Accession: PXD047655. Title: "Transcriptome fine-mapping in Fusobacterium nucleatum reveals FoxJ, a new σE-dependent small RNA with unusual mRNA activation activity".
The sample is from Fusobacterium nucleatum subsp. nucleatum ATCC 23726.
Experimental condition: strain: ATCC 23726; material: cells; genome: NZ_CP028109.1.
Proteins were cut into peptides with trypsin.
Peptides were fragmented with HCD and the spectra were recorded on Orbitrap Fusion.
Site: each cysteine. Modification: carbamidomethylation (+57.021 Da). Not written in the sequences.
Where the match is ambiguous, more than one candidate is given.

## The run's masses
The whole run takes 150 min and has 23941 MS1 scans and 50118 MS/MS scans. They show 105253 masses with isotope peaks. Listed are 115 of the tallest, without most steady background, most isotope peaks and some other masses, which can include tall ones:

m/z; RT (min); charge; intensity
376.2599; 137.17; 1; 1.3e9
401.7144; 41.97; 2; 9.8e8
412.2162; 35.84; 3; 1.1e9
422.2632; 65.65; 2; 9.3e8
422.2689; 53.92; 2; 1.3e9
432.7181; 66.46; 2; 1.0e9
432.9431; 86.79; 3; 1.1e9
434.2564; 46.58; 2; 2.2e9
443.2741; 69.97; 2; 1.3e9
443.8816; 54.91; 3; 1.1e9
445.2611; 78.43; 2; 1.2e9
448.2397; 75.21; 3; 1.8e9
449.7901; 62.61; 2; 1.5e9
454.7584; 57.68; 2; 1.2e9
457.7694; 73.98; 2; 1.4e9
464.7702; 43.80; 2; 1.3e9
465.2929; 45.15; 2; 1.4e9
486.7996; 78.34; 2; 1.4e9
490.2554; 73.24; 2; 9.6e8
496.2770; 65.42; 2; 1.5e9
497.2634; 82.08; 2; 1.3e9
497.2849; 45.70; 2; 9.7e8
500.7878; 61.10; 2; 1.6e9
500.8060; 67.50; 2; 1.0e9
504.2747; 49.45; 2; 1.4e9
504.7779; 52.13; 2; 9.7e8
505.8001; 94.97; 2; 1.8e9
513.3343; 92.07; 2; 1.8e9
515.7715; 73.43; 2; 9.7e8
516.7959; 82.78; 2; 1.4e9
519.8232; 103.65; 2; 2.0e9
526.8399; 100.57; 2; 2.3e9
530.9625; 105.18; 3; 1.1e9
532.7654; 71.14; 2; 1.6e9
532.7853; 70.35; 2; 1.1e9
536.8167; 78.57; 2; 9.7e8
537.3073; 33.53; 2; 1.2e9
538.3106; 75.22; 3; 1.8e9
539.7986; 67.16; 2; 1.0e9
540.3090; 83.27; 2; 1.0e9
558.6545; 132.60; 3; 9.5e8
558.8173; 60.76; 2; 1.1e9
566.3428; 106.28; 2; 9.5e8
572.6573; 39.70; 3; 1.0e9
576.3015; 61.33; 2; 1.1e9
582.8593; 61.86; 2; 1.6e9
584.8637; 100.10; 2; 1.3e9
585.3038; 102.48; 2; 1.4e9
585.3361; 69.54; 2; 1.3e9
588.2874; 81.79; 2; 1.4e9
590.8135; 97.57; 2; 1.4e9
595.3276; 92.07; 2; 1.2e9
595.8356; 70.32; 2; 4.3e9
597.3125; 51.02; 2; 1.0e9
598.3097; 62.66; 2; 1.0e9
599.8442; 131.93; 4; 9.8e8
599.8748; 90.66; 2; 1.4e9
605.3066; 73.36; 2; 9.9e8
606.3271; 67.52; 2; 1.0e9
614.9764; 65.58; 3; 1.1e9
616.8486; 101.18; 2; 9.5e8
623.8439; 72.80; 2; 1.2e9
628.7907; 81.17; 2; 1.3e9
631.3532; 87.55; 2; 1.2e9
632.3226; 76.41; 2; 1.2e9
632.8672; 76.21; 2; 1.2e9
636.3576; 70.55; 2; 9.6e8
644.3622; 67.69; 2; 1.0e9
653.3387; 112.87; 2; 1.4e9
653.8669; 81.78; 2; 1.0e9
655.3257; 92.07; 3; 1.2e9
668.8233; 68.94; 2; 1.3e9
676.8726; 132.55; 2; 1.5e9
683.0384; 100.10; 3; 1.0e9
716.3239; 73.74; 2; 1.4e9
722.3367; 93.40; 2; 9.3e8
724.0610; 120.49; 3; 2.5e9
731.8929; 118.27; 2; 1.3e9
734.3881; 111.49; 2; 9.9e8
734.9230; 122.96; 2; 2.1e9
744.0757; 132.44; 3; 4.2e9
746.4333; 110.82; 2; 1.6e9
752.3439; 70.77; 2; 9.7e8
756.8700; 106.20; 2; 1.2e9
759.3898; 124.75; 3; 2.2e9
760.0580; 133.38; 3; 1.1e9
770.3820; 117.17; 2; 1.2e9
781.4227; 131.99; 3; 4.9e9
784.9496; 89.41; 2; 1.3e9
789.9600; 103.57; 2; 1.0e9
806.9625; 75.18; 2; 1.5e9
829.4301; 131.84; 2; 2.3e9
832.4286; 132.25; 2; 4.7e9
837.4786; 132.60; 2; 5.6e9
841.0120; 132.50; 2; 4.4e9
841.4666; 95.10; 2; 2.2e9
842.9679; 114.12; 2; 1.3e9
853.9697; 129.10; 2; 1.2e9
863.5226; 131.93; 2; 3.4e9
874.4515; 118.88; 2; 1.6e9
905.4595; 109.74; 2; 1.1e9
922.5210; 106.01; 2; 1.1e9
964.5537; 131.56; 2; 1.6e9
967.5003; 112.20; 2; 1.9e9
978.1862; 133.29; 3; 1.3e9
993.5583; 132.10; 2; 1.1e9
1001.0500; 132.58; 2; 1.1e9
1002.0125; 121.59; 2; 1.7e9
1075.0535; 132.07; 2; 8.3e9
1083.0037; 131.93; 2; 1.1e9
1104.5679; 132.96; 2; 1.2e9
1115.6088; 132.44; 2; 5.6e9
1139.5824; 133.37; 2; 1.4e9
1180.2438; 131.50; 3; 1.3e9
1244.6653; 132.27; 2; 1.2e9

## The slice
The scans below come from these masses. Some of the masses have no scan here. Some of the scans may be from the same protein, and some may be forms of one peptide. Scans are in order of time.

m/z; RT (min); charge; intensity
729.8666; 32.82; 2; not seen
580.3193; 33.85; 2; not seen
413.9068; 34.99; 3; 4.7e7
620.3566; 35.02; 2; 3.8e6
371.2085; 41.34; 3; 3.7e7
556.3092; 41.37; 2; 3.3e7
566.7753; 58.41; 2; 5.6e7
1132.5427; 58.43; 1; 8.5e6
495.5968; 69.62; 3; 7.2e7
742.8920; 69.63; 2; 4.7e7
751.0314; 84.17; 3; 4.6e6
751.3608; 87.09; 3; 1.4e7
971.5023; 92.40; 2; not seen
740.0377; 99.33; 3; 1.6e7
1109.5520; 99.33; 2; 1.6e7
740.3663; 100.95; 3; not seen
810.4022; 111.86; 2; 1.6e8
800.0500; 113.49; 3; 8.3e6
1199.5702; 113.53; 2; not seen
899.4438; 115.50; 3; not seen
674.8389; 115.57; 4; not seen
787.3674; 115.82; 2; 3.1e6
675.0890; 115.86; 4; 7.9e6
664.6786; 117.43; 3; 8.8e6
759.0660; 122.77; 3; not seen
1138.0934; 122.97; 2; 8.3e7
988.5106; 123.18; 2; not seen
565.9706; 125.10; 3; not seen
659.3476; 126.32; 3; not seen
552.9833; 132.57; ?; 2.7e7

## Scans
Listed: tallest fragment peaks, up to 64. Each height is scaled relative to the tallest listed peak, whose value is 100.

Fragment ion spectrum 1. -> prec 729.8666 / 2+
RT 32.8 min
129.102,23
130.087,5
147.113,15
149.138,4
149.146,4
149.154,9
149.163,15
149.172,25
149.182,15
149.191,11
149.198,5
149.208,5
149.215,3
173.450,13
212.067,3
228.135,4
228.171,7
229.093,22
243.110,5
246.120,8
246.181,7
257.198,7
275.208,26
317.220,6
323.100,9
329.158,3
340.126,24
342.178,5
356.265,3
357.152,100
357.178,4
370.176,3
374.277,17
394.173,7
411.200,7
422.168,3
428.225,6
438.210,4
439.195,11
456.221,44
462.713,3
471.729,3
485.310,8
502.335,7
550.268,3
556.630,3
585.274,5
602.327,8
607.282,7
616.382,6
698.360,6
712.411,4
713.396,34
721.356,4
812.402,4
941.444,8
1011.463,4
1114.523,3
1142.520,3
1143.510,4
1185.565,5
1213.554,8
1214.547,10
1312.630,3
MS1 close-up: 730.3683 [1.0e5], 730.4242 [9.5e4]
Interpretation: NRGEQINESNAVK
ID confidence: strong, 90%
From: Methyltransferase domain protein (HMPREF0397_0624, D5RBN9)
Fragment matches:
- 129.102: y1-H2O
- 130.087: y1-NH3
- 147.113: y1
- 228.171: y2-H2O
- 246.181: y2
- 317.220: y3
- 462.713: b8-NH3(2+)
- 585.274: b5
- 607.282: b11(2+)
- 698.360: b6
- 721.356: precursor-NH3(2+)
- 812.402: b7
- 941.444: b8
- 1114.523: a10
- 1142.520: b10
- 1185.565: a11
- 1213.554: b11
- 1214.547: b11 iso1
- 1312.630: b12

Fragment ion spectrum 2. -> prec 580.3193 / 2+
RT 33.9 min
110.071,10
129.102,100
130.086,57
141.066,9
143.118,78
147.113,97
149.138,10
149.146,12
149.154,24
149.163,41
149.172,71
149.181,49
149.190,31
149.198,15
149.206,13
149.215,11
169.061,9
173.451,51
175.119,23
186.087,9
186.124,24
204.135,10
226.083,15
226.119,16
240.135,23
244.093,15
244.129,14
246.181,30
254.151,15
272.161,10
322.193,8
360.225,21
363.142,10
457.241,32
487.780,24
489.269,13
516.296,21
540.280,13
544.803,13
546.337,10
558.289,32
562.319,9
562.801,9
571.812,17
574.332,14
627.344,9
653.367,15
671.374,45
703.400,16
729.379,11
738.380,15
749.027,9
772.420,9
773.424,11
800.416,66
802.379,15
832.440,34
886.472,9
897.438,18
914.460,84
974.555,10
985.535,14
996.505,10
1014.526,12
Interpretation: ANK[Methyl]ETIENVK
ID confidence: weak, 45%
Competing matches: ANK[Methyl]ETLENVK - weak, 45%
The I/L forms fit the peaks equally well.
From: Methyltransferase domain protein (HMPREF0397_0624, D5RBN9)
Fragment matches (best match):
- 129.102: y1-H2O
- 130.086: y1-NH3
- 147.113: y1
- 169.061: b2-NH3
- 186.087: b2
- 226.083: int EN-H2O
- 244.093: int EN
- 246.181: y2
- 254.151: int K[Methyl]E-H2O
- 272.161: int K[Methyl]E
- 360.225: y3
- 457.241: b4
- 487.780: y8(2+)
- 489.269: y4
- 540.280: b5-H2O
- 544.803: y9(2+)
- 558.289: b5
- 571.812: precursor-NH3(2+)
- 653.367: b6-H2O
- 671.374: b6
- 703.400: y6
- 772.420: a7
- 800.416: b7
- 832.440: y7
- 897.438: b8-NH3
- 914.460: b8
- 974.555: y8
- 996.505: b9-NH3

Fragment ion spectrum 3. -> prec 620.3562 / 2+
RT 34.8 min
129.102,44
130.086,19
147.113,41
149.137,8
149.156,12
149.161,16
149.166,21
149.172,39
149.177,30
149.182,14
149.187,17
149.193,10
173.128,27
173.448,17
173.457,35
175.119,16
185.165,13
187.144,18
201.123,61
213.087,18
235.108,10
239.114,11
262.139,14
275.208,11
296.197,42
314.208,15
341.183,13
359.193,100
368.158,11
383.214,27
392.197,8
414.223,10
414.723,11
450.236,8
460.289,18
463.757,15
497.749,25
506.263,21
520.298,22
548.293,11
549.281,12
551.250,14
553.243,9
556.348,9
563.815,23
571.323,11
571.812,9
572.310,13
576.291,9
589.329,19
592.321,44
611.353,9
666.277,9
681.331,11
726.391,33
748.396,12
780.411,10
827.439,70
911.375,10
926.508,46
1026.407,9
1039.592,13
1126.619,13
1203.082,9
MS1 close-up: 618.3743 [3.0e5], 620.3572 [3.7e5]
Interpretation: ISIVTHEANKK
ID confidence: very strong, 99%
From: Methyltransferase domain protein (HMPREF0397_0624, D5RBN9)
Fragment matches:
- 129.102: y1-H2O
- 130.086: y1-NH3
- 147.113: y1
- 173.128: a2
- 201.123: b2
- 239.114: int TH
- 275.208: y2
- 296.197: b3-H2O
- 314.208: b3
- 368.158: int THE
- 414.223: y7(2+)
- 460.289: y4
- 463.757: y8(2+)
- 520.298: y9(2+)
- 563.815: y10(2+)
- 571.323: y5-H2O
- 572.310: y5-NH3
- 589.329: y5
- 611.353: precursor-H2O(2+)
- 726.391: y6
- 827.439: y7
- 926.508: y8
- 1039.592: y9
- 1126.619: y10

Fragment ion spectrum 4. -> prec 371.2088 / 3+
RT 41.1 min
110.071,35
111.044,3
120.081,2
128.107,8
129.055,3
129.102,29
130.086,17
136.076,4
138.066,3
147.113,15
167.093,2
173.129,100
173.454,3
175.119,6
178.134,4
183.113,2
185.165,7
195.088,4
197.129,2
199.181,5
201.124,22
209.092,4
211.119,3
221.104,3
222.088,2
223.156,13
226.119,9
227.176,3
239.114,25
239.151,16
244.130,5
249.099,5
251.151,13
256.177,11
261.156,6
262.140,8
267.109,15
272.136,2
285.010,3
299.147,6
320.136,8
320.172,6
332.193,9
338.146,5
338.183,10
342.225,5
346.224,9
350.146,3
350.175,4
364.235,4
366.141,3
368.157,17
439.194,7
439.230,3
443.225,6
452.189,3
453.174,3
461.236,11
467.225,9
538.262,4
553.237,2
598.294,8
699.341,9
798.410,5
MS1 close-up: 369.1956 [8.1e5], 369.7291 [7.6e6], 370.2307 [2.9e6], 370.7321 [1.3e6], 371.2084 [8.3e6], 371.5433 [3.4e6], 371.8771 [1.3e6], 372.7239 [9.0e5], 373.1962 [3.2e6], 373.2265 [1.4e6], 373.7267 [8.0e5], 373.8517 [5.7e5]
Compared with scan 3, this peptide measures about 128.09 Da lighter. Recurring here: scan 3's b2 and y1. Shifted by that mass, divided by the ion's charge: scan 3's y4 to 332.193 (y3 here), y5 to 461.236 (y4 here), y6 to 598.294 (y5 here), y7 to 699.341 (y6 here), y7(2+) to 350.175 (y6(2+) here).
Interpretation: ISIVTHEANK
ID confidence: very strong, 99%
From: Methyltransferase domain protein (HMPREF0397_0624, D5RBN9)
Fragment matches:
- 110.071: imm(H)
- 129.102: y1-H2O
- 130.086: y1-NH3
- 147.113: y1
- 173.129: a2
- 183.113: b2-H2O
- 201.124: b2
- 211.119: int TH-CO
- 221.104: int TH-H2O
- 239.114: int TH
- 244.130: y2-NH3
- 249.099: int HE-H2O
- 261.156: y2
- 267.109: int HE
- 320.136: int HEA-H2O
- 320.172: int VTH-H2O
- 332.193: y3
- 338.146: int HEA
- 338.183: int VTH
- 350.146: int THE-H2O
- 350.175: y6(2+)
- 368.157: int THE
- 439.194: int THEA
- 443.225: y4-H2O
- 452.189: int HEAN
- 461.236: y4
- 467.225: int VTHE
- 598.294: y5
- 699.341: y6
- 798.410: y7

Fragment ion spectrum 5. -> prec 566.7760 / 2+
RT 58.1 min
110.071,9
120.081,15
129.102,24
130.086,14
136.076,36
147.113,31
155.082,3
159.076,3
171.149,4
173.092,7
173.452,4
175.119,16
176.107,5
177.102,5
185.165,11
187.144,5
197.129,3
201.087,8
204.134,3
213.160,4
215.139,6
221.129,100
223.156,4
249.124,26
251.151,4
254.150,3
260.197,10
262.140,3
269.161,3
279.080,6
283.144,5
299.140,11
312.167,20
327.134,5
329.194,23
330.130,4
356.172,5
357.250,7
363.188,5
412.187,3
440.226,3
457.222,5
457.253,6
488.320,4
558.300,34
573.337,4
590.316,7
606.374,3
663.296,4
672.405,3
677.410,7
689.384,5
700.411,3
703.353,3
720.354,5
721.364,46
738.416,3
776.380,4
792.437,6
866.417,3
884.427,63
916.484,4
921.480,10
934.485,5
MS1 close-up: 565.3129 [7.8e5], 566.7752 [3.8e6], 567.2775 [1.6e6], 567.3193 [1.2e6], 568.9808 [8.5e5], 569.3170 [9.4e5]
Interpretation: TFYYTQPGR
ID confidence: very strong, 99%
From: Methyltransferase domain protein (HMPREF0397_0624, D5RBN9)
Fragment matches:
- 120.081: imm(F)
- 136.076: imm(Y)
- 155.082: int PG
- 175.119: y1
- 221.129: a2
- 249.124: b2
- 299.140: int YY-CO
- 312.167: y3-NH3
- 327.134: int YY
- 329.194: y3
- 412.187: b3
- 440.226: y4-NH3
- 457.253: y4
- 558.300: y5
- 703.353: y6-H2O
- 721.364: y6
- 866.417: y7-H2O
- 884.427: y7

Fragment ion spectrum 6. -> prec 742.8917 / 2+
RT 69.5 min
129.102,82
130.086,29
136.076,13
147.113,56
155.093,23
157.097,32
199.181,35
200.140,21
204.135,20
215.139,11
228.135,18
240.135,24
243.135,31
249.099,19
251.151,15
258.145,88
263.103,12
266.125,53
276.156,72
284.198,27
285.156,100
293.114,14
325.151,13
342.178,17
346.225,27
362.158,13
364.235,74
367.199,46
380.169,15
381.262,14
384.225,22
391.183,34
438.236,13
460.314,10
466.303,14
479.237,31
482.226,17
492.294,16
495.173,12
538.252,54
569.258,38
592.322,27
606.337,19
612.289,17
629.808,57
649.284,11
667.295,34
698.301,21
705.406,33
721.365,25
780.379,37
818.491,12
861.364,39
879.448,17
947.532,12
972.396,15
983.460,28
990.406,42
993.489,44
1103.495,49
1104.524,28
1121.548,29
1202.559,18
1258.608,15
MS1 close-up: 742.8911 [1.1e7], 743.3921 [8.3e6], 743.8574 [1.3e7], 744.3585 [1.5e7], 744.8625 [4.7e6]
Interpretation: LIHQNVLEFDEK
ID confidence: very strong, 99%
From: Methyltransferase domain protein (HMPREF0397_0624, D5RBN9)
Fragment matches:
- 129.102: y1-H2O
- 130.086: y1-NH3
- 147.113: y1
- 199.181: a2
- 215.139: int LE-CO
- 243.135: int LE
- 251.151: int IH
- 258.145: y2-H2O
- 263.103: int FD
- 266.125: int HQ
- 276.156: y2
- 342.178: int QNV
- 346.225: b3-H2O
- 364.235: b3
- 380.169: int HQN
- 391.183: y3
- 479.237: int HQNV
- 492.294: b4
- 538.252: y4
- 606.337: b5
- 629.808: y10(2+)
- 649.284: y5-H2O
- 667.295: y5
- 705.406: b6
- 780.379: y6
- 818.491: b7
- 879.448: y7
- 947.532: b8
- 993.489: y8
- 1104.524: y9-NH3
- 1121.548: y9
- 1258.608: y10
Another precursor seems to contribute: GVQVIEYESDYGK/2 at m/z 743.86, with b2 157.097, y2 204.135, b3 285.156, y3 367.199, b4 384.225, y4 482.226, y5 569.258, y6 698.301, y7 861.364, y8 990.406, y9 1103.495, y10 1202.559

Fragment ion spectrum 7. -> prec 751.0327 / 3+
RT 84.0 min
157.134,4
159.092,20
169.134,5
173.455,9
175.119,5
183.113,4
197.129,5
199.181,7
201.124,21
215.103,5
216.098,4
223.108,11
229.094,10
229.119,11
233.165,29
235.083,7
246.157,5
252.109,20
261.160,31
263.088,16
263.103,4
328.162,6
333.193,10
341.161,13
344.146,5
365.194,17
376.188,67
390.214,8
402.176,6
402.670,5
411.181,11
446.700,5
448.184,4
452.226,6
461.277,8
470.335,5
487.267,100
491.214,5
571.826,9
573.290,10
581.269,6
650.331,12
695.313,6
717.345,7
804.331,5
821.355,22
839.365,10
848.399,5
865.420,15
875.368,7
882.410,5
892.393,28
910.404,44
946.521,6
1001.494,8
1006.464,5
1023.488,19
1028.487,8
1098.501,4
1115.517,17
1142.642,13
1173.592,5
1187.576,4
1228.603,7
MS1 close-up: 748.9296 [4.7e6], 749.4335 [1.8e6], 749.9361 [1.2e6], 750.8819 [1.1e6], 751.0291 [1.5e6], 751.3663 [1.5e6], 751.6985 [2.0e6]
Interpretation: NHLSENGSAILSYNTYPGWK
ID confidence: very strong, 99%
From: Methyltransferase domain protein (HMPREF0397_0624, D5RBN9)
Fragment matches:
- 159.092: imm(W)
- 183.113: int LS-H2O
- 201.124: int LS
- 216.098: int NT
- 235.083: b2-NH3
- 252.109: b2
- 333.193: y2
- 341.161: int PGW
- 365.194: b3
- 390.214: y3
- 411.181: b8-H2O(2+)
- 446.700: b9-H2O(2+)
- 452.226: b4
- 487.267: y4
- 581.269: b5
- 650.331: y5
- 695.313: b6
- 821.355: b8-H2O
- 839.365: b8
- 848.399: y7-NH3
- 865.420: y7
- 882.410: a9
- 892.393: b9-H2O
- 910.404: b9
- 1006.464: b10-NH3
- 1023.488: b10
- 1028.487: y8
- 1098.501: y9-NH3
- 1115.517: y9
- 1228.603: y10

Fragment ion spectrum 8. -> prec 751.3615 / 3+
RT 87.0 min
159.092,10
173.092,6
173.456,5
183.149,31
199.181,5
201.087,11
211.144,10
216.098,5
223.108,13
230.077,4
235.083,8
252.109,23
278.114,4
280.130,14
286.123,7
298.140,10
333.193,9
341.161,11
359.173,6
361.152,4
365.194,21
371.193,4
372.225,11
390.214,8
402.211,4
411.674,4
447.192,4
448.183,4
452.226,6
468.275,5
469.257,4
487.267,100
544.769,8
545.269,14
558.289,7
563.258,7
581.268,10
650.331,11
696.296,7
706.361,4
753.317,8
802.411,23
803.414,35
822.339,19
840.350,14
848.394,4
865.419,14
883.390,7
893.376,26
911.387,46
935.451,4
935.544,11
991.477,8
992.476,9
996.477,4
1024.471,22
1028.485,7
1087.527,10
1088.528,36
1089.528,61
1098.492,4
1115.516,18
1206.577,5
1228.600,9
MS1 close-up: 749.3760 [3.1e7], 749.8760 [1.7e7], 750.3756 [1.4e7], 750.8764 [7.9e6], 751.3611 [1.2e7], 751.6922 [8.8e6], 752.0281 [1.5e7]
Against scan 7, this peptide measures about 0.99 Da heavier. Recurring here: scan 7's y2, y3, y4, y5, y7, y8, y9 and y10. Shifted by that mass: scan 7's b6 to 696.296, b8 to 840.350, b9 to 911.387, b10 to 1024.471.
Interpretation: NHLSEN[Deamidated]GSAILSYNTYPGWK
ID confidence: very strong, 99%
From: Methyltransferase domain protein (HMPREF0397_0624, D5RBN9)
Fragment matches:
- 159.092: imm(W)
- 216.098: int NT
- 235.083: b2-NH3
- 252.109: b2
- 278.114: int YN
- 333.193: y2
- 341.161: int PGW
- 365.194: b3
- 390.214: y3
- 411.674: b8-H2O(2+)
- 447.192: b9-H2O(2+)
- 452.226: b4
- 469.257: y4-H2O
- 487.267: y4
- 563.258: b5-H2O
- 581.268: b5
- 650.331: y5
- 696.296: b6
- 753.317: b7
- 822.339: b8-H2O
- 840.350: b8
- 848.394: y7-NH3
- 865.419: y7
- 883.390: a9
- 893.376: b9-H2O
- 911.387: b9
- 992.476: y18-NH3(2+)
- 996.477: a10
- 1024.471: b10
- 1028.485: y8
- 1098.492: y9-NH3
- 1115.516: y9
- 1206.577: b12-H2O
- 1228.600: y10

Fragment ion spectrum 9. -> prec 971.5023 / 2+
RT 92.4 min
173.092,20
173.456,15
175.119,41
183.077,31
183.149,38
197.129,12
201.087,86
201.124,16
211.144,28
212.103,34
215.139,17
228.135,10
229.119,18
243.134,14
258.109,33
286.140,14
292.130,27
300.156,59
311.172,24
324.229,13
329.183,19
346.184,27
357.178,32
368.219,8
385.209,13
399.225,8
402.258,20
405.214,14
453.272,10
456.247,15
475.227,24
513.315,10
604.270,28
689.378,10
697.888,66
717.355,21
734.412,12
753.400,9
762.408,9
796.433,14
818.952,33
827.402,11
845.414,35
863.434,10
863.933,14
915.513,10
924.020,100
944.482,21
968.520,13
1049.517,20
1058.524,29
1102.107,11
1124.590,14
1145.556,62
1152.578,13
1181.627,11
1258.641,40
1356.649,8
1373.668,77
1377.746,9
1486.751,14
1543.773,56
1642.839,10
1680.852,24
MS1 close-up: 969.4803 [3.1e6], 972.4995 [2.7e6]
Interpretation: AEVVGIDLSNVQIEEGNR
ID confidence: very strong, 99%
From: Methyltransferase domain protein (HMPREF0397_0624, D5RBN9)
Fragment matches:
- 173.092: a2
- 175.119: y1
- 183.077: b2-H2O
- 201.087: b2
- 201.124: int LS
- 215.139: int IE-CO
- 228.135: int VQ
- 229.119: int EV
- 243.134: int IE
- 286.140: int GID
- 300.156: b3
- 346.184: y3
- 385.209: int EVVG
- 399.225: b4
- 456.247: b5
- 475.227: y4
- 604.270: y5
- 717.355: y6
- 827.402: y7-H2O
- 845.414: y7
- 944.482: y8
- 1058.524: y9
- 1145.556: y10
- 1258.641: y11
- 1356.649: y12-NH3
- 1373.668: y12
- 1486.751: y13
- 1543.773: y14
- 1642.839: y15

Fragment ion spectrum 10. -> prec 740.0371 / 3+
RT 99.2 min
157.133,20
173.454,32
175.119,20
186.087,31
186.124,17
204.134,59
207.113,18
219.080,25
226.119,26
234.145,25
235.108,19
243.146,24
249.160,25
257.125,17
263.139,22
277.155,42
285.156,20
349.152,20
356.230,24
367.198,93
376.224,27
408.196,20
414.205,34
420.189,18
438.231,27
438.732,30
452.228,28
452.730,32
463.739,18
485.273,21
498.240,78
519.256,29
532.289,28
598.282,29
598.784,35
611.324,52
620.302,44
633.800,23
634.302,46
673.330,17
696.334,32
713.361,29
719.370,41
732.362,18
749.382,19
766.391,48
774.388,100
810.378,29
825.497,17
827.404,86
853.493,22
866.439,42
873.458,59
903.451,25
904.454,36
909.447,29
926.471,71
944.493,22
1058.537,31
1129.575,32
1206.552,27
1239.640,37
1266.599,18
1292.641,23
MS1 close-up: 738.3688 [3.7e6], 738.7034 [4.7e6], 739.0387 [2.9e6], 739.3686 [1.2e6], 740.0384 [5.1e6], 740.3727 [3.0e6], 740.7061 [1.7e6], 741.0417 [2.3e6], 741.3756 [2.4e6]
Interpretation: NKLENNNVYANAVYLMYGK
ID confidence: very strong, 99%
From: Methyltransferase domain protein (HMPREF0397_0624, D5RBN9)
Fragment matches:
- 186.087: int AN
- 186.124: y2-H2O
- 204.134: y2
- 207.113: int YA-CO
- 226.119: b2-NH3
- 235.108: int YA
- 243.146: b2
- 249.160: int YL-CO
- 257.125: int ANA
- 263.139: int VY
- 277.155: int YL
- 285.156: int NAV
- 349.152: int YAN
- 356.230: b3
- 367.198: y3
- 376.224: int VYL
- 408.196: int YLM
- 414.205: b7(2+)
- 420.189: int YANA
- 463.739: b8(2+)
- 485.273: b4
- 498.240: y4
- 611.324: y5
- 673.330: b12(2+)
- 696.334: b6-NH3
- 713.361: b6
- 774.388: y6
- 810.378: b7-NH3
- 827.404: b7
- 873.458: y7
- 909.447: b8-NH3
- 926.471: b8
- 944.493: y8
- 1058.537: y9
- 1129.575: y10
- 1292.641: y11
Another precursor seems to contribute: AIGDRVQIVGDDLFVTNTER/3 at m/z 740.06, with y1 175.119, y4 519.256, y5 620.302, y6 719.370, b8 853.493, y7 866.439, b12 1239.640, y11 1266.599

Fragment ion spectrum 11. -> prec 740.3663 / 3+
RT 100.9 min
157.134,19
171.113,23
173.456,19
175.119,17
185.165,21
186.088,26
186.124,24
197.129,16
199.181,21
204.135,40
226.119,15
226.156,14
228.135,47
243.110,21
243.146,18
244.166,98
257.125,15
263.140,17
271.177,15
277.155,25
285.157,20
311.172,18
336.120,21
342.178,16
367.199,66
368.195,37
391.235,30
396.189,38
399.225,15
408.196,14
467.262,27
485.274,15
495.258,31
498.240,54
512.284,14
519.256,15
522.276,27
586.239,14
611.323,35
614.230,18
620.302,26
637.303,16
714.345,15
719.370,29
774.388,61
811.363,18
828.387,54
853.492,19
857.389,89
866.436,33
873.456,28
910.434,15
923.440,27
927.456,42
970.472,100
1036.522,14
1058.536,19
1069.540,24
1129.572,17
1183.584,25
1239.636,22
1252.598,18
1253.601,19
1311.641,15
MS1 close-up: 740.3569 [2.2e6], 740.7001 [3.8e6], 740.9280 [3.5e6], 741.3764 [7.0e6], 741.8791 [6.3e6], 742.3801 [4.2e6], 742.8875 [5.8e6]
Compared with scan 10, this peptide measures about 0.99 Da heavier. Recurring here: scan 10's y2, y3, y4, y5, y6, y7, y9 and y10. Shifted by that mass: that scan's b6 to 714.345, b7 to 828.387, b8 to 927.456.
Interpretation: NKLENN[Deamidated]NVYANAVYLMYGK
ID confidence: weak, 55%
Competing matches: NKLEN[Deamidated]NNVYANAVYLMYGK - very weak, 35%; NKLENNN[Deamidated]VYANAVYLMYGK - very weak, 5%
Too few site-determining ions to place the modification firmly.
From: Methyltransferase domain protein (HMPREF0397_0624, D5RBN9)
Fragment matches (best match):
- 186.124: y2-H2O
- 204.135: y2
- 226.119: b2-NH3
- 243.146: b2
- 257.125: int ANA
- 285.157: int NAV
- 367.199: y3
- 408.196: int YLM
- 467.262: b4-H2O
- 485.274: b4
- 498.240: y4
- 611.323: y5
- 714.345: b6
- 774.388: y6
- 811.363: b7-NH3
- 828.387: b7
- 873.456: y7
- 910.434: b8-NH3
- 927.456: b8
- 1058.536: y9
- 1129.572: y10

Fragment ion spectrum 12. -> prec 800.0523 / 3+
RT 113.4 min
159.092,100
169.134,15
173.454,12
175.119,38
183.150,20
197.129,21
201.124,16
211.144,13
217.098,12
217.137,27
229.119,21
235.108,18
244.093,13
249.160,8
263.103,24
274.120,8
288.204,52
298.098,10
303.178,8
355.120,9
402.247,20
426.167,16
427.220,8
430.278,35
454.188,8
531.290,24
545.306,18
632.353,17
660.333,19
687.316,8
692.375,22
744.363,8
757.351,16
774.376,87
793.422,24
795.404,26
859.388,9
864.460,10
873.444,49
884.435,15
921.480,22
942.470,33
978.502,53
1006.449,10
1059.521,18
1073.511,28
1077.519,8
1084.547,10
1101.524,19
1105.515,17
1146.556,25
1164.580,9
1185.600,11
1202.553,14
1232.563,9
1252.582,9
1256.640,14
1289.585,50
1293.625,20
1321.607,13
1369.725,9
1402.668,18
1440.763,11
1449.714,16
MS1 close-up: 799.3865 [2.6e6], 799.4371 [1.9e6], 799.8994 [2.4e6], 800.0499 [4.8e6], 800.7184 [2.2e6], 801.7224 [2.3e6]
Interpretation: FDYIICHGVFSWVNEEVQR
ID confidence: very strong, 99%
From: Methyltransferase domain protein (HMPREF0397_0624, D5RBN9)
Fragment matches:
- 159.092: imm(W)
- 175.119: y1
- 235.108: a2
- 244.093: int NE
- 263.103: b2
- 274.120: int SW
- 298.098: int CH
- 303.178: y2
- 355.120: int CHG
- 402.247: y3
- 426.167: b3
- 454.188: int CHGV
- 531.290: y4
- 660.333: y5
- 757.351: y6-NH3
- 774.376: y6
- 873.444: y7
- 1006.449: b8
- 1059.521: y8
- 1077.519: a9
- 1105.515: b9
- 1146.556: y9
- 1252.582: b10
- 1293.625: y10
- 1321.607: b11-H2O
- 1449.714: y12
Another precursor seems to contribute: LDSVGYHSLEMWGGATFDAALR/3 at m/z 799.38, with b2 229.119, y2 288.204, y4 430.278, y5 545.306, y6 692.375, y7 793.422, y8 864.460, y9 921.480, y10 978.502, b10 1101.524, y11 1164.580, b11 1232.563

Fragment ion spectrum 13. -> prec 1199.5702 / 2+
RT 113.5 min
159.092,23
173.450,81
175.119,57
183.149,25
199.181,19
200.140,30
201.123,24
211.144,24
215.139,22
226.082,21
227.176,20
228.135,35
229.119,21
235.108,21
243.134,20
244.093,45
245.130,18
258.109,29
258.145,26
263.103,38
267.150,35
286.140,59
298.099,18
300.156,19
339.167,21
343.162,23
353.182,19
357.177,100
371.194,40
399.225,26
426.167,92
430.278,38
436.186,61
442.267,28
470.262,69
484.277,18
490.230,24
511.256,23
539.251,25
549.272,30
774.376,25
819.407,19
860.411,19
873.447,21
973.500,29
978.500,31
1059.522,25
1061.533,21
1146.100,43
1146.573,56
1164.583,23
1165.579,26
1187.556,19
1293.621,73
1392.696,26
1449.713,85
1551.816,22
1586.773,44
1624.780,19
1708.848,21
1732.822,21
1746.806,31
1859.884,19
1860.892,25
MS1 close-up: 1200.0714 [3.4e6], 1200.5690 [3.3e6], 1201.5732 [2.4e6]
The same neutral mass as scan 12, at another charge and at about the same time. Recurring here: that scan's b2, b3, y1, y6, y7, y8, y10 and y12.
Interpretation: FDYIICHGVFSWVNEEVQR
ID confidence: very strong, 99%
From: Methyltransferase domain protein (HMPREF0397_0624, D5RBN9)
Fragment matches:
- 159.092: imm(W)
- 175.119: y1
- 235.108: a2
- 263.103: b2
- 339.167: int EVQ-H2O
- 343.162: int VNE
- 357.177: int EVQ
- 426.167: b3
- 511.256: a4
- 539.251: b4
- 774.376: y6
- 873.447: y7
- 1059.522: y8
- 1293.621: y10
- 1392.696: y11
- 1449.713: y12
- 1586.773: y13
- 1746.806: y14
- 1859.884: y15
- 1860.892: y15 iso1
Another precursor seems to contribute: LDSVGYHSLEMWGGATFDAALR/2 at m/z 1198.57, with b2 229.119, y4 430.278, y10 978.500, y11 1164.583, y15 1624.780

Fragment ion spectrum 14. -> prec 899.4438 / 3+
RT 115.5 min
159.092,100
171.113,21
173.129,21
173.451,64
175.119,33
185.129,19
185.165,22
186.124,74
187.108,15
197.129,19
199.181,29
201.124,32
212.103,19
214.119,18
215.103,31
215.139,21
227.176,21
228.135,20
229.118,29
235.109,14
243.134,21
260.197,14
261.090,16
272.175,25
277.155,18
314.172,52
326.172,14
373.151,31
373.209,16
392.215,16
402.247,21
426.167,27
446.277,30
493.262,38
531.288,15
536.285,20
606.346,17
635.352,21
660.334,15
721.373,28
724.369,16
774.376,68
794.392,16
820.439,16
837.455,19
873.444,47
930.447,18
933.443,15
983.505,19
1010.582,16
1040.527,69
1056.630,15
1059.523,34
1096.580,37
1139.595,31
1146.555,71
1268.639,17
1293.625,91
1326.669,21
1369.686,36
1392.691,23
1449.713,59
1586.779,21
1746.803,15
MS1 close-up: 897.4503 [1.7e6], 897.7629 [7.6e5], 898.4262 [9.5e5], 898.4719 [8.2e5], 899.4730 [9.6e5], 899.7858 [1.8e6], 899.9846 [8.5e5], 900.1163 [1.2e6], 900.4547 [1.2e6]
Relative to scan 12, this peptide measures about 298.17 Da heavier. Recurring here: that scan's y4, y5, y6, y7, y8, y9, y10 and y12.
Interpretation: LGKFDYIICHGVFSWVNEEVQR
ID confidence: strong, 90%
From: Methyltransferase domain protein (HMPREF0397_0624, D5RBN9)
Fragment matches:
- 159.092: imm(W)
- 171.113: b2
- 175.119: y1
- 402.247: y3
- 426.167: int FDY
- 446.277: b4
- 531.288: y4
- 660.334: y5
- 724.369: b6
- 774.376: y6
- 837.455: b7
- 873.444: y7
- 930.447: y15(2+)
- 1059.523: y8
- 1146.555: y9
- 1293.625: y10
- 1392.691: y11
- 1449.713: y12
- 1586.779: y13
- 1746.803: y14

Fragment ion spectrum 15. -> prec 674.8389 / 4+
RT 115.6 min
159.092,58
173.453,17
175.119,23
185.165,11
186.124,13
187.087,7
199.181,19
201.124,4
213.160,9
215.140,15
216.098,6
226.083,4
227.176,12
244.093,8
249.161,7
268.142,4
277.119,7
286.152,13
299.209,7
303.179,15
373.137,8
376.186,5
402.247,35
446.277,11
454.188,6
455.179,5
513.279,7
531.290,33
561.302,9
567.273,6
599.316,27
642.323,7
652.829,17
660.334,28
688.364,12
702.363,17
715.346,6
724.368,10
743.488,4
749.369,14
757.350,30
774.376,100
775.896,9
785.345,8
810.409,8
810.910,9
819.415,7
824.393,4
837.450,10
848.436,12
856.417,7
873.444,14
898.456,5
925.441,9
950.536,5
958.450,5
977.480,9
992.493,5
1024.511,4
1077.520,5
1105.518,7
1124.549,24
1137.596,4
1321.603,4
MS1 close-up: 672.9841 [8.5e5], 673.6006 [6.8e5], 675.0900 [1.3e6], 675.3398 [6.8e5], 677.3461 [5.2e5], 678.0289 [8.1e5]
The same neutral mass as scan 14, at another charge and at about the same time. Recurring here: that scan's b6, b7, y1, y3, y4, y5, y6 and y7.
Interpretation: LGKFDYIICHGVFSWVNEEVQR
ID confidence: very strong, 99%
From: Methyltransferase domain protein (HMPREF0397_0624, D5RBN9)
Fragment matches:
- 159.092: imm(W)
- 175.119: y1
- 186.124: int GK
- 199.181: int II-CO
- 216.098: int NE-CO
- 226.083: int NE-H2O
- 227.176: int II
- 244.093: int NE
- 286.152: y2-NH3
- 299.209: b3
- 303.179: y2
- 373.137: int NEE
- 402.247: y3
- 446.277: b4
- 454.188: int CHGV
- 513.279: y4-H2O
- 531.290: y4
- 561.302: b5
- 642.323: y5-H2O
- 652.829: b11(2+)
- 660.334: y5
- 702.363: b12(2+)
- 724.368: b6
- 757.350: y6-NH3
- 774.376: y6
- 775.896: b13(2+)
- 810.409: b14-H2O(2+)
- 810.910: b14-H2O(2+) iso1
- 819.415: b14(2+)
- 837.450: b7
- 856.417: y7-NH3
- 873.444: y7
- 950.536: b8

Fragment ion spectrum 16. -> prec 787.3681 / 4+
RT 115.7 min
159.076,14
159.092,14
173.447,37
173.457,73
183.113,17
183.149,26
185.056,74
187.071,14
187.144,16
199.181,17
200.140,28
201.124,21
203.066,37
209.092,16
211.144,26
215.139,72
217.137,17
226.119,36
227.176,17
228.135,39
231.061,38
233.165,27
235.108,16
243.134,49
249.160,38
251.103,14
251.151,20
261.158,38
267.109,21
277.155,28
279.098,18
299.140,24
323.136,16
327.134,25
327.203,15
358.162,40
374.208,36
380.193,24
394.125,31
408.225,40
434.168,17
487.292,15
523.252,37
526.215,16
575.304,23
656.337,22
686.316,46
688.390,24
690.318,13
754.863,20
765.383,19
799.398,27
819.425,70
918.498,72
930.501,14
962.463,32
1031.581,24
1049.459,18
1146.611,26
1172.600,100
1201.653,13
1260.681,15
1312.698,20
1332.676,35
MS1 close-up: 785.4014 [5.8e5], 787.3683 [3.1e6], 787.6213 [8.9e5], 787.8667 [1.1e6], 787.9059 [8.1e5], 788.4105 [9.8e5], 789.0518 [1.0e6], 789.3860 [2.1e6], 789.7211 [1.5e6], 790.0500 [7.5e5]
Interpretation: DDYYILHEYFEENNKPLYLYDFNK picked at isotope +1
ID confidence: weak, 55%
Competing matches: DDYYILHEYFEEN[Deamidated]NKPLYLYDFNK - very weak, 15%; DDYYILHEYFEENN[Deamidated]KPLYLYDFNK - very weak, 15%
The 1 Da shift has two readings: isotope or deamidation.
From: Methyltransferase domain protein (HMPREF0397_0624, D5RBN9)
Fragment matches (best match):
- 203.066: a2
- 231.061: b2
- 261.158: y2
- 374.208: int PLY
- 380.193: int LHE
- 394.125: b3
- 408.225: y3
- 487.292: int PLYL
- 523.252: y4
- 686.316: y5
- 765.383: int PLYLYD
- 799.398: y6
- 962.463: y7
- 1049.459: b8
- 1172.600: y9

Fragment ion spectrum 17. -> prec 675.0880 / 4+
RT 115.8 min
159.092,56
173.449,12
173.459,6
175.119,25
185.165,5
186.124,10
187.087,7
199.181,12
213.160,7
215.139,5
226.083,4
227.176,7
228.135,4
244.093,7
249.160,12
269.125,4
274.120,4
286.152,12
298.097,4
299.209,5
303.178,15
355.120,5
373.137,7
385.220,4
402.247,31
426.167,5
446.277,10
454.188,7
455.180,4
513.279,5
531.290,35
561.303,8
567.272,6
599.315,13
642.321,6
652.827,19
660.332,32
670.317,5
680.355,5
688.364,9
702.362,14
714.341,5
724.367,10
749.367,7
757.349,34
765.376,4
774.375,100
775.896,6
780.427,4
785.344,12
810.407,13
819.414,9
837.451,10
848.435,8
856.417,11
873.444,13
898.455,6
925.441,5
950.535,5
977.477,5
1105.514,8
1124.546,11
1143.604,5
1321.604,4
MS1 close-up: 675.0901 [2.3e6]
Interpretation: LGKFDYIICHGVFSWVNEEVQR picked at isotope +1
ID confidence: very strong, 99%
From: Methyltransferase domain protein (HMPREF0397_0624, D5RBN9)
Fragment matches:
- 159.092: imm(W)
- 175.119: y1
- 186.124: int GK
- 199.181: int II-CO
- 226.083: int NE-H2O
- 227.176: int II
- 228.135: int VQ
- 244.093: int NE
- 274.120: int IC
- 286.152: y2-NH3
- 298.097: int CH
- 299.209: b3
- 303.178: y2
- 355.120: int CHG
- 373.137: int NEE
- 385.220: y3-NH3
- 402.247: y3
- 426.167: int FDY
- 446.277: b4
- 454.188: int CHGV
- 513.279: y4-H2O
- 531.290: y4
- 561.303: b5
- 642.321: y5-H2O
- 652.827: b11(2+)
- 660.332: y5
- 702.362: b12(2+)
- 724.367: b6
- 757.349: y6-NH3
- 774.375: y6
- 775.896: b13(2+)
- 810.407: b14-H2O(2+)
- 819.414: b14(2+)
- 837.451: b7
- 856.417: y7-NH3
- 873.444: y7
- 950.535: b8

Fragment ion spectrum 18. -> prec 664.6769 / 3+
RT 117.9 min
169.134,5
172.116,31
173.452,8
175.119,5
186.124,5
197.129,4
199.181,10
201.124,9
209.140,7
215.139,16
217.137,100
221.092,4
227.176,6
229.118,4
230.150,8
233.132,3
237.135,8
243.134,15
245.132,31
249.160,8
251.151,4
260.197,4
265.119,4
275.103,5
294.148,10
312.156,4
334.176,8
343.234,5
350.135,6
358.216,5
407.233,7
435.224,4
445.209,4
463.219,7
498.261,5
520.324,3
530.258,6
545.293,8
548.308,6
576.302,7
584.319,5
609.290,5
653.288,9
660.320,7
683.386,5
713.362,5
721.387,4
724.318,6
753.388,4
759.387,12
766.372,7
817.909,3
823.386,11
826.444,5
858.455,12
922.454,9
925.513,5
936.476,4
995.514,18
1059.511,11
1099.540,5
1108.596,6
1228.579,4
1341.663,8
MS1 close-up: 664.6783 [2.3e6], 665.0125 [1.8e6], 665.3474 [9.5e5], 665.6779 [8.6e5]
Interpretation: MLLEYGLIHVVDSDLM[Oxidation]K
ID confidence: very strong, 99%
From: Methyltransferase domain protein (HMPREF0397_0624, D5RBN9)
Fragment matches:
- 217.137: a2
- 230.150: y2-CH4SO
- 245.132: b2
- 294.148: y2
- 334.176: int YGL
- 343.234: y3-CH4SO
- 350.135: int EYG
- 358.216: b3
- 407.233: y3
- 463.219: int LEYG
- 498.261: y9-CH4SO(2+)
- 530.258: y9(2+)
- 545.293: y5-CH4SO
- 609.290: y5
- 660.320: y6-CH4SO
- 721.387: y13-CH4SO(2+)
- 724.318: y6
- 753.388: y13(2+)
- 759.387: y7-CH4SO
- 817.909: y14(2+)
- 823.386: y7
- 858.455: y8-CH4SO
- 922.454: y8
- 995.514: y9-CH4SO
- 1059.511: y9
- 1108.596: y10-CH4SO

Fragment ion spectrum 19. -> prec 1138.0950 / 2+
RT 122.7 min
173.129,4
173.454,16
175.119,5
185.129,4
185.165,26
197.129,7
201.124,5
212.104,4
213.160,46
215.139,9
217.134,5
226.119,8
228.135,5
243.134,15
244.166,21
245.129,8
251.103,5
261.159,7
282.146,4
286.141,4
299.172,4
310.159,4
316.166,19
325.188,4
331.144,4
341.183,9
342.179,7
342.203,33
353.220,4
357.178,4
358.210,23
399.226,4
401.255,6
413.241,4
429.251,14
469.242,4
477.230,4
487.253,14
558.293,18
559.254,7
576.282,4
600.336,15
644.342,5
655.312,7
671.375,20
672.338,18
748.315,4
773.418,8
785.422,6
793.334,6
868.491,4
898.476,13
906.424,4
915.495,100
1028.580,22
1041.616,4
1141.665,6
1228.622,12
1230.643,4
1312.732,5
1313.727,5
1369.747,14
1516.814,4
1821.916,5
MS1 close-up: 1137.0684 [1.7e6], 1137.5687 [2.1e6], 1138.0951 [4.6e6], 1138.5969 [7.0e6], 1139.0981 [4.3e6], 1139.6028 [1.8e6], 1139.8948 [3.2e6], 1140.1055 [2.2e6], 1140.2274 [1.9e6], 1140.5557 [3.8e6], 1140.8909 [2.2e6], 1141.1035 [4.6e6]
Interpretation: VLEIGCSFGGNIIPFALENPK
ID confidence: very strong, 99%
From: Methyltransferase domain protein (HMPREF0397_0624, D5RBN9)
Fragment matches:
- 185.129: int AL
- 185.165: a2
- 212.104: int NP
- 213.160: b2
- 215.139: int LE-CO
- 217.134: int PF-CO
- 228.135: int NI
- 243.134: int LE
- 244.166: y2
- 245.129: int PF
- 316.166: int PFA
- 331.144: int IGC
- 341.183: y3-NH3
- 342.179: int GGNI
- 342.203: b3
- 357.178: int LEN
- 358.210: y3
- 413.241: int LEIG
- 429.251: int IPFA
- 469.242: y4-H2O
- 487.253: y4
- 558.293: int PFALE
- 600.336: y5
- 644.342: a6
- 671.375: y6
- 672.338: b6
- 898.476: y8-NH3
- 915.495: y8
- 1028.580: y9
- 1141.665: y10
- 1312.732: y12
- 1313.727: y12 iso1
- 1369.747: y13
- 1516.814: y14

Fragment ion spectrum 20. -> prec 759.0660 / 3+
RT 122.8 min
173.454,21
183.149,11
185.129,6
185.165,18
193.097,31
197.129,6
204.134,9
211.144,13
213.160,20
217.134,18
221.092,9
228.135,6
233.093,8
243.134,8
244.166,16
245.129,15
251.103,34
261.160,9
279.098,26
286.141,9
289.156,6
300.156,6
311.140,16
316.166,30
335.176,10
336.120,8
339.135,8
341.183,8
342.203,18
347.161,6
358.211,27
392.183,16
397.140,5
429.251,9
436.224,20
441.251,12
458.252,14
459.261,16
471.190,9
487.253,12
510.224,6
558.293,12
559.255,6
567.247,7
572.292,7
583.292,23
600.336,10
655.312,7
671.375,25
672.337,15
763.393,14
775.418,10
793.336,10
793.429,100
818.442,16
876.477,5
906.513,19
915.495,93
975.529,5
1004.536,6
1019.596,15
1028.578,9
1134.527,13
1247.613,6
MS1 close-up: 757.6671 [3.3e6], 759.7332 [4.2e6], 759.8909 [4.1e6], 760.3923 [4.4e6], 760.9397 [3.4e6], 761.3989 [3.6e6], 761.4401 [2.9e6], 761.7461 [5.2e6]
Same neutral mass as scan 19, in a different charge state and at about the same time. Shared peaks include scan 19's b6, y2, y3, y4, y5, y6, y8 and y9.
Interpretation: VLEIGCSFGGNIIPFALENPK
ID confidence: very strong, 99%
From: Methyltransferase domain protein (HMPREF0397_0624, D5RBN9)
Fragment matches:
- 183.149: int IP-CO
- 185.129: int AL
- 185.165: a2
- 211.144: int IP
- 213.160: b2
- 217.134: int PF-CO
- 228.135: int NI
- 243.134: int LE
- 244.166: y2
- 245.129: int PF
- 300.156: int EIG
- 316.166: int PFA
- 341.183: y3-NH3
- 342.203: b3
- 358.211: y3
- 429.251: int IPFA
- 458.252: y8(2+)
- 487.253: y4
- 558.293: int PFALE
- 600.336: y5
- 671.375: y6
- 672.337: b6
- 793.429: y15-H2O(2+)
- 818.442: y7
- 915.495: y8
- 1028.578: y9
- 1134.527: b11
- 1247.613: b12

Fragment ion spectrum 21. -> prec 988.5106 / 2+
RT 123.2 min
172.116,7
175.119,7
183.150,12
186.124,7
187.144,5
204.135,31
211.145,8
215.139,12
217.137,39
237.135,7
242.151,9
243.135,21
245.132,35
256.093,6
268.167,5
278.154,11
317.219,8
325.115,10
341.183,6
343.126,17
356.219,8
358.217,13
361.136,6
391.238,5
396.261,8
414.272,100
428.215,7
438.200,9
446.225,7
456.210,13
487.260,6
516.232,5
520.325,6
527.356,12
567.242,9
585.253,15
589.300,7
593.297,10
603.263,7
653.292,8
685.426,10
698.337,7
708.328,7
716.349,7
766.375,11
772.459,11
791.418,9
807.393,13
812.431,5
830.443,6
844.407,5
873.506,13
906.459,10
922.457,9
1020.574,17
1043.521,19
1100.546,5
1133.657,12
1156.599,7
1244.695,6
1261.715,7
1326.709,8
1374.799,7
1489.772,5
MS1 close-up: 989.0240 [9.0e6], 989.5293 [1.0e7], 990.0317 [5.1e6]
Relative to scan 18, this peptide measures about 16.00 Da lighter. Shared peaks include that scan's b2 and b3. Shifted by that mass: that scan's y2 to 278.154, y3 to 391.238, y5 to 593.297, y6 to 708.328, y7 to 807.393.
Interpretation: MLLEYGLIHVVDSDLMK
ID confidence: strong, 90%
From: Methyltransferase domain protein (HMPREF0397_0624, D5RBN9)
Fragment matches:
- 217.137: a2
- 245.132: b2
- 278.154: y2
- 356.219: int LLE
- 358.217: b3
- 391.238: y3
- 487.260: b4
- 593.297: y5
- 708.328: y6
- 807.393: y7
- 906.459: y8
- 1043.521: y9
- 1156.599: y10
- 1326.709: y12
- 1489.772: y13

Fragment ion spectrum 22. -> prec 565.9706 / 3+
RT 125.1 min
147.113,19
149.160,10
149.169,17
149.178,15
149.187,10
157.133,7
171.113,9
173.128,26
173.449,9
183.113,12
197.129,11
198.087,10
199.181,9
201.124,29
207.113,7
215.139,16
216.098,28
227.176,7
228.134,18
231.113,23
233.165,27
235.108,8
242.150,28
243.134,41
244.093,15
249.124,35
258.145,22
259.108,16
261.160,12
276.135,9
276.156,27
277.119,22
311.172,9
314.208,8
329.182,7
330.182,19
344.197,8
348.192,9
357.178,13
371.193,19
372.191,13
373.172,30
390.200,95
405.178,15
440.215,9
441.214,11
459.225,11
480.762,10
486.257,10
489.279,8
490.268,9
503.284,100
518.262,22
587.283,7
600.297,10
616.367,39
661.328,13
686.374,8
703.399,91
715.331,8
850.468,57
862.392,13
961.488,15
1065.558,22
Interpretation: GAIEFLSQFSILNEK
ID confidence: very strong, 99%
From: Methyltransferase domain protein (HMPREF0397_0624, D5RBN9)
Fragment matches:
- 147.113: y1
- 173.128: int LS-CO
- 183.113: int LS-H2O
- 198.087: int SQ-H2O
- 199.181: int IL-CO
- 201.124: int LS
- 207.113: int FS-CO
- 215.139: int IE-CO
- 216.098: int SQ
- 227.176: int IL
- 228.134: int LN
- 233.165: int FL-CO
- 235.108: int FS
- 242.150: b3
- 243.134: int IE
- 244.093: int NE
- 249.124: int EF-CO
- 258.145: y2-H2O
- 259.108: int EF-H2O
- 261.160: int FL
- 276.135: int QF
- 276.156: y2
- 277.119: int EF
- 311.172: int LSQ-H2O
- 314.208: int SIL
- 329.182: int LSQ
- 330.182: int FLS-H2O
- 348.192: int FLS
- 357.178: int LNE
- 371.193: b4
- 372.191: y3-H2O
- 373.172: y3-NH3
- 390.200: y3
- 480.762: y8-H2O(2+)
- 486.257: y4-NH3
- 490.268: a5
- 503.284: y4
- 518.262: b5
- 616.367: y5
- 686.374: y6-NH3
- 703.399: y6
- 850.468: y7
- 1065.558: y9

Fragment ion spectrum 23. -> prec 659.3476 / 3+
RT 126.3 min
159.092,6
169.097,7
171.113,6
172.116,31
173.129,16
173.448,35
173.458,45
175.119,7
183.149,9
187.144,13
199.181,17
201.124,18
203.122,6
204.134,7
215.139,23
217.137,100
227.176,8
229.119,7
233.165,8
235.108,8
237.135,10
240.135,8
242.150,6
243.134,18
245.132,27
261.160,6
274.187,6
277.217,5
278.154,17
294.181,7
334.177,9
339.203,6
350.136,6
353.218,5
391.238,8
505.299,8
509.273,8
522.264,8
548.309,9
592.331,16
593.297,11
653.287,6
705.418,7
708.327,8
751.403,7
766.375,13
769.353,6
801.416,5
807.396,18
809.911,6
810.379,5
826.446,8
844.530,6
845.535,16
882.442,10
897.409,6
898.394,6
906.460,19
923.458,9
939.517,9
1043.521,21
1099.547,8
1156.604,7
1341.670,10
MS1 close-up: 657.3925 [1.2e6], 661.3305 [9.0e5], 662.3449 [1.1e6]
The same neutral mass as scan 21, in a different charge state, but 3 min later. Recurring here: scan 21's y2, y3, y5, y6, y7, y8, y9 and y10.
Interpretation: MLLEYGLIHVVDSDLMK
ID confidence: very strong, 99%
From: Methyltransferase domain protein (HMPREF0397_0624, D5RBN9)
Fragment matches:
- 217.137: a2
- 245.132: b2
- 278.154: y2
- 334.177: int YGL
- 350.136: int EYG
- 391.238: y3
- 522.264: y9(2+)
- 593.297: y5
- 708.327: y6
- 807.396: y7
- 809.911: y14(2+)
- 906.460: y8
- 1043.521: y9
- 1156.604: y10

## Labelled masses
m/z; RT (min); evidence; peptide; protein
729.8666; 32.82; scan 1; NRGEQINESNAVK; Methyltransferase domain protein (D5RBN9)
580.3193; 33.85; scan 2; ANK[Methyl]ETIENVK (I or L uncertain); Methyltransferase domain protein (D5RBN9)
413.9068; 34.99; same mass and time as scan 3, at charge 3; ISIVTHEANKK; Methyltransferase domain protein (D5RBN9)
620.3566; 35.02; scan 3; ISIVTHEANKK; Methyltransferase domain protein (D5RBN9)
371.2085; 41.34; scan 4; ISIVTHEANK; Methyltransferase domain protein (D5RBN9)
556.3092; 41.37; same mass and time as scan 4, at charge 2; ISIVTHEANK; Methyltransferase domain protein (D5RBN9)
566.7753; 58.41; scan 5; TFYYTQPGR; Methyltransferase domain protein (D5RBN9)
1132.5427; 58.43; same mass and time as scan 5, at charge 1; TFYYTQPGR; Methyltransferase domain protein (D5RBN9)
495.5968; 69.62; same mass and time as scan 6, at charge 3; LIHQNVLEFDEK; Methyltransferase domain protein (D5RBN9)
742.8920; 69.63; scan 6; LIHQNVLEFDEK; Methyltransferase domain protein (D5RBN9)
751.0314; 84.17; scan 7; NHLSENGSAILSYNTYPGWK; Methyltransferase domain protein (D5RBN9)
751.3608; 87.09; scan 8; NHLSEN[Deamidated]GSAILSYNTYPGWK; Methyltransferase domain protein (D5RBN9)
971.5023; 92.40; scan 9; AEVVGIDLSNVQIEEGNR; Methyltransferase domain protein (D5RBN9)
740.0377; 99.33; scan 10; NKLENNNVYANAVYLMYGK; Methyltransferase domain protein (D5RBN9)
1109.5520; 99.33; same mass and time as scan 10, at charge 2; NKLENNNVYANAVYLMYGK; Methyltransferase domain protein (D5RBN9)
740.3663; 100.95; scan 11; NKLENN[Deamidated]NVYANAVYLMYGK (site uncertain); Methyltransferase domain protein (D5RBN9)
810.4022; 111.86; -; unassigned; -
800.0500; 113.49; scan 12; FDYIICHGVFSWVNEEVQR; Methyltransferase domain protein (D5RBN9)
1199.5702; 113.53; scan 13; FDYIICHGVFSWVNEEVQR; Methyltransferase domain protein (D5RBN9)
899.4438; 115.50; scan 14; LGKFDYIICHGVFSWVNEEVQR; Methyltransferase domain protein (D5RBN9)
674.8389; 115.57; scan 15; LGKFDYIICHGVFSWVNEEVQR; Methyltransferase domain protein (D5RBN9)
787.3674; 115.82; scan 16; DDYYILHEYFEENNKPLYLYDFNK picked at isotope +1 (uncertain); Methyltransferase domain protein (D5RBN9)
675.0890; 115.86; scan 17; LGKFDYIICHGVFSWVNEEVQR picked at isotope +1; Methyltransferase domain protein (D5RBN9)
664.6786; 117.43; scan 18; MLLEYGLIHVVDSDLM[Oxidation]K; Methyltransferase domain protein (D5RBN9)
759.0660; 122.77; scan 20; VLEIGCSFGGNIIPFALENPK; Methyltransferase domain protein (D5RBN9)
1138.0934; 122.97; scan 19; VLEIGCSFGGNIIPFALENPK; Methyltransferase domain protein (D5RBN9)
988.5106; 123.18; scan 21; MLLEYGLIHVVDSDLMK; Methyltransferase domain protein (D5RBN9)
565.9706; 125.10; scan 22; GAIEFLSQFSILNEK; Methyltransferase domain protein (D5RBN9)
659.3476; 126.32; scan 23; MLLEYGLIHVVDSDLMK; Methyltransferase domain protein (D5RBN9)
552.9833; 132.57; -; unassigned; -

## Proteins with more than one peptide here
- Scans 1, 2, 3, 4, 5, 6, 7, 8, 9, 10, 11, 12, 13, 14, 15, 16, 17, 18, 19, 20, 21, 22 and 23: 15 peptides of Methyltransferase domain protein (HMPREF0397_0624, D5RBN9). These scans cover residues 2-11, 26-34, 54-92, 104-137, 145-164, 182-194, 198-212, 224-264, 302-312 and 382-400 of its 517 residues.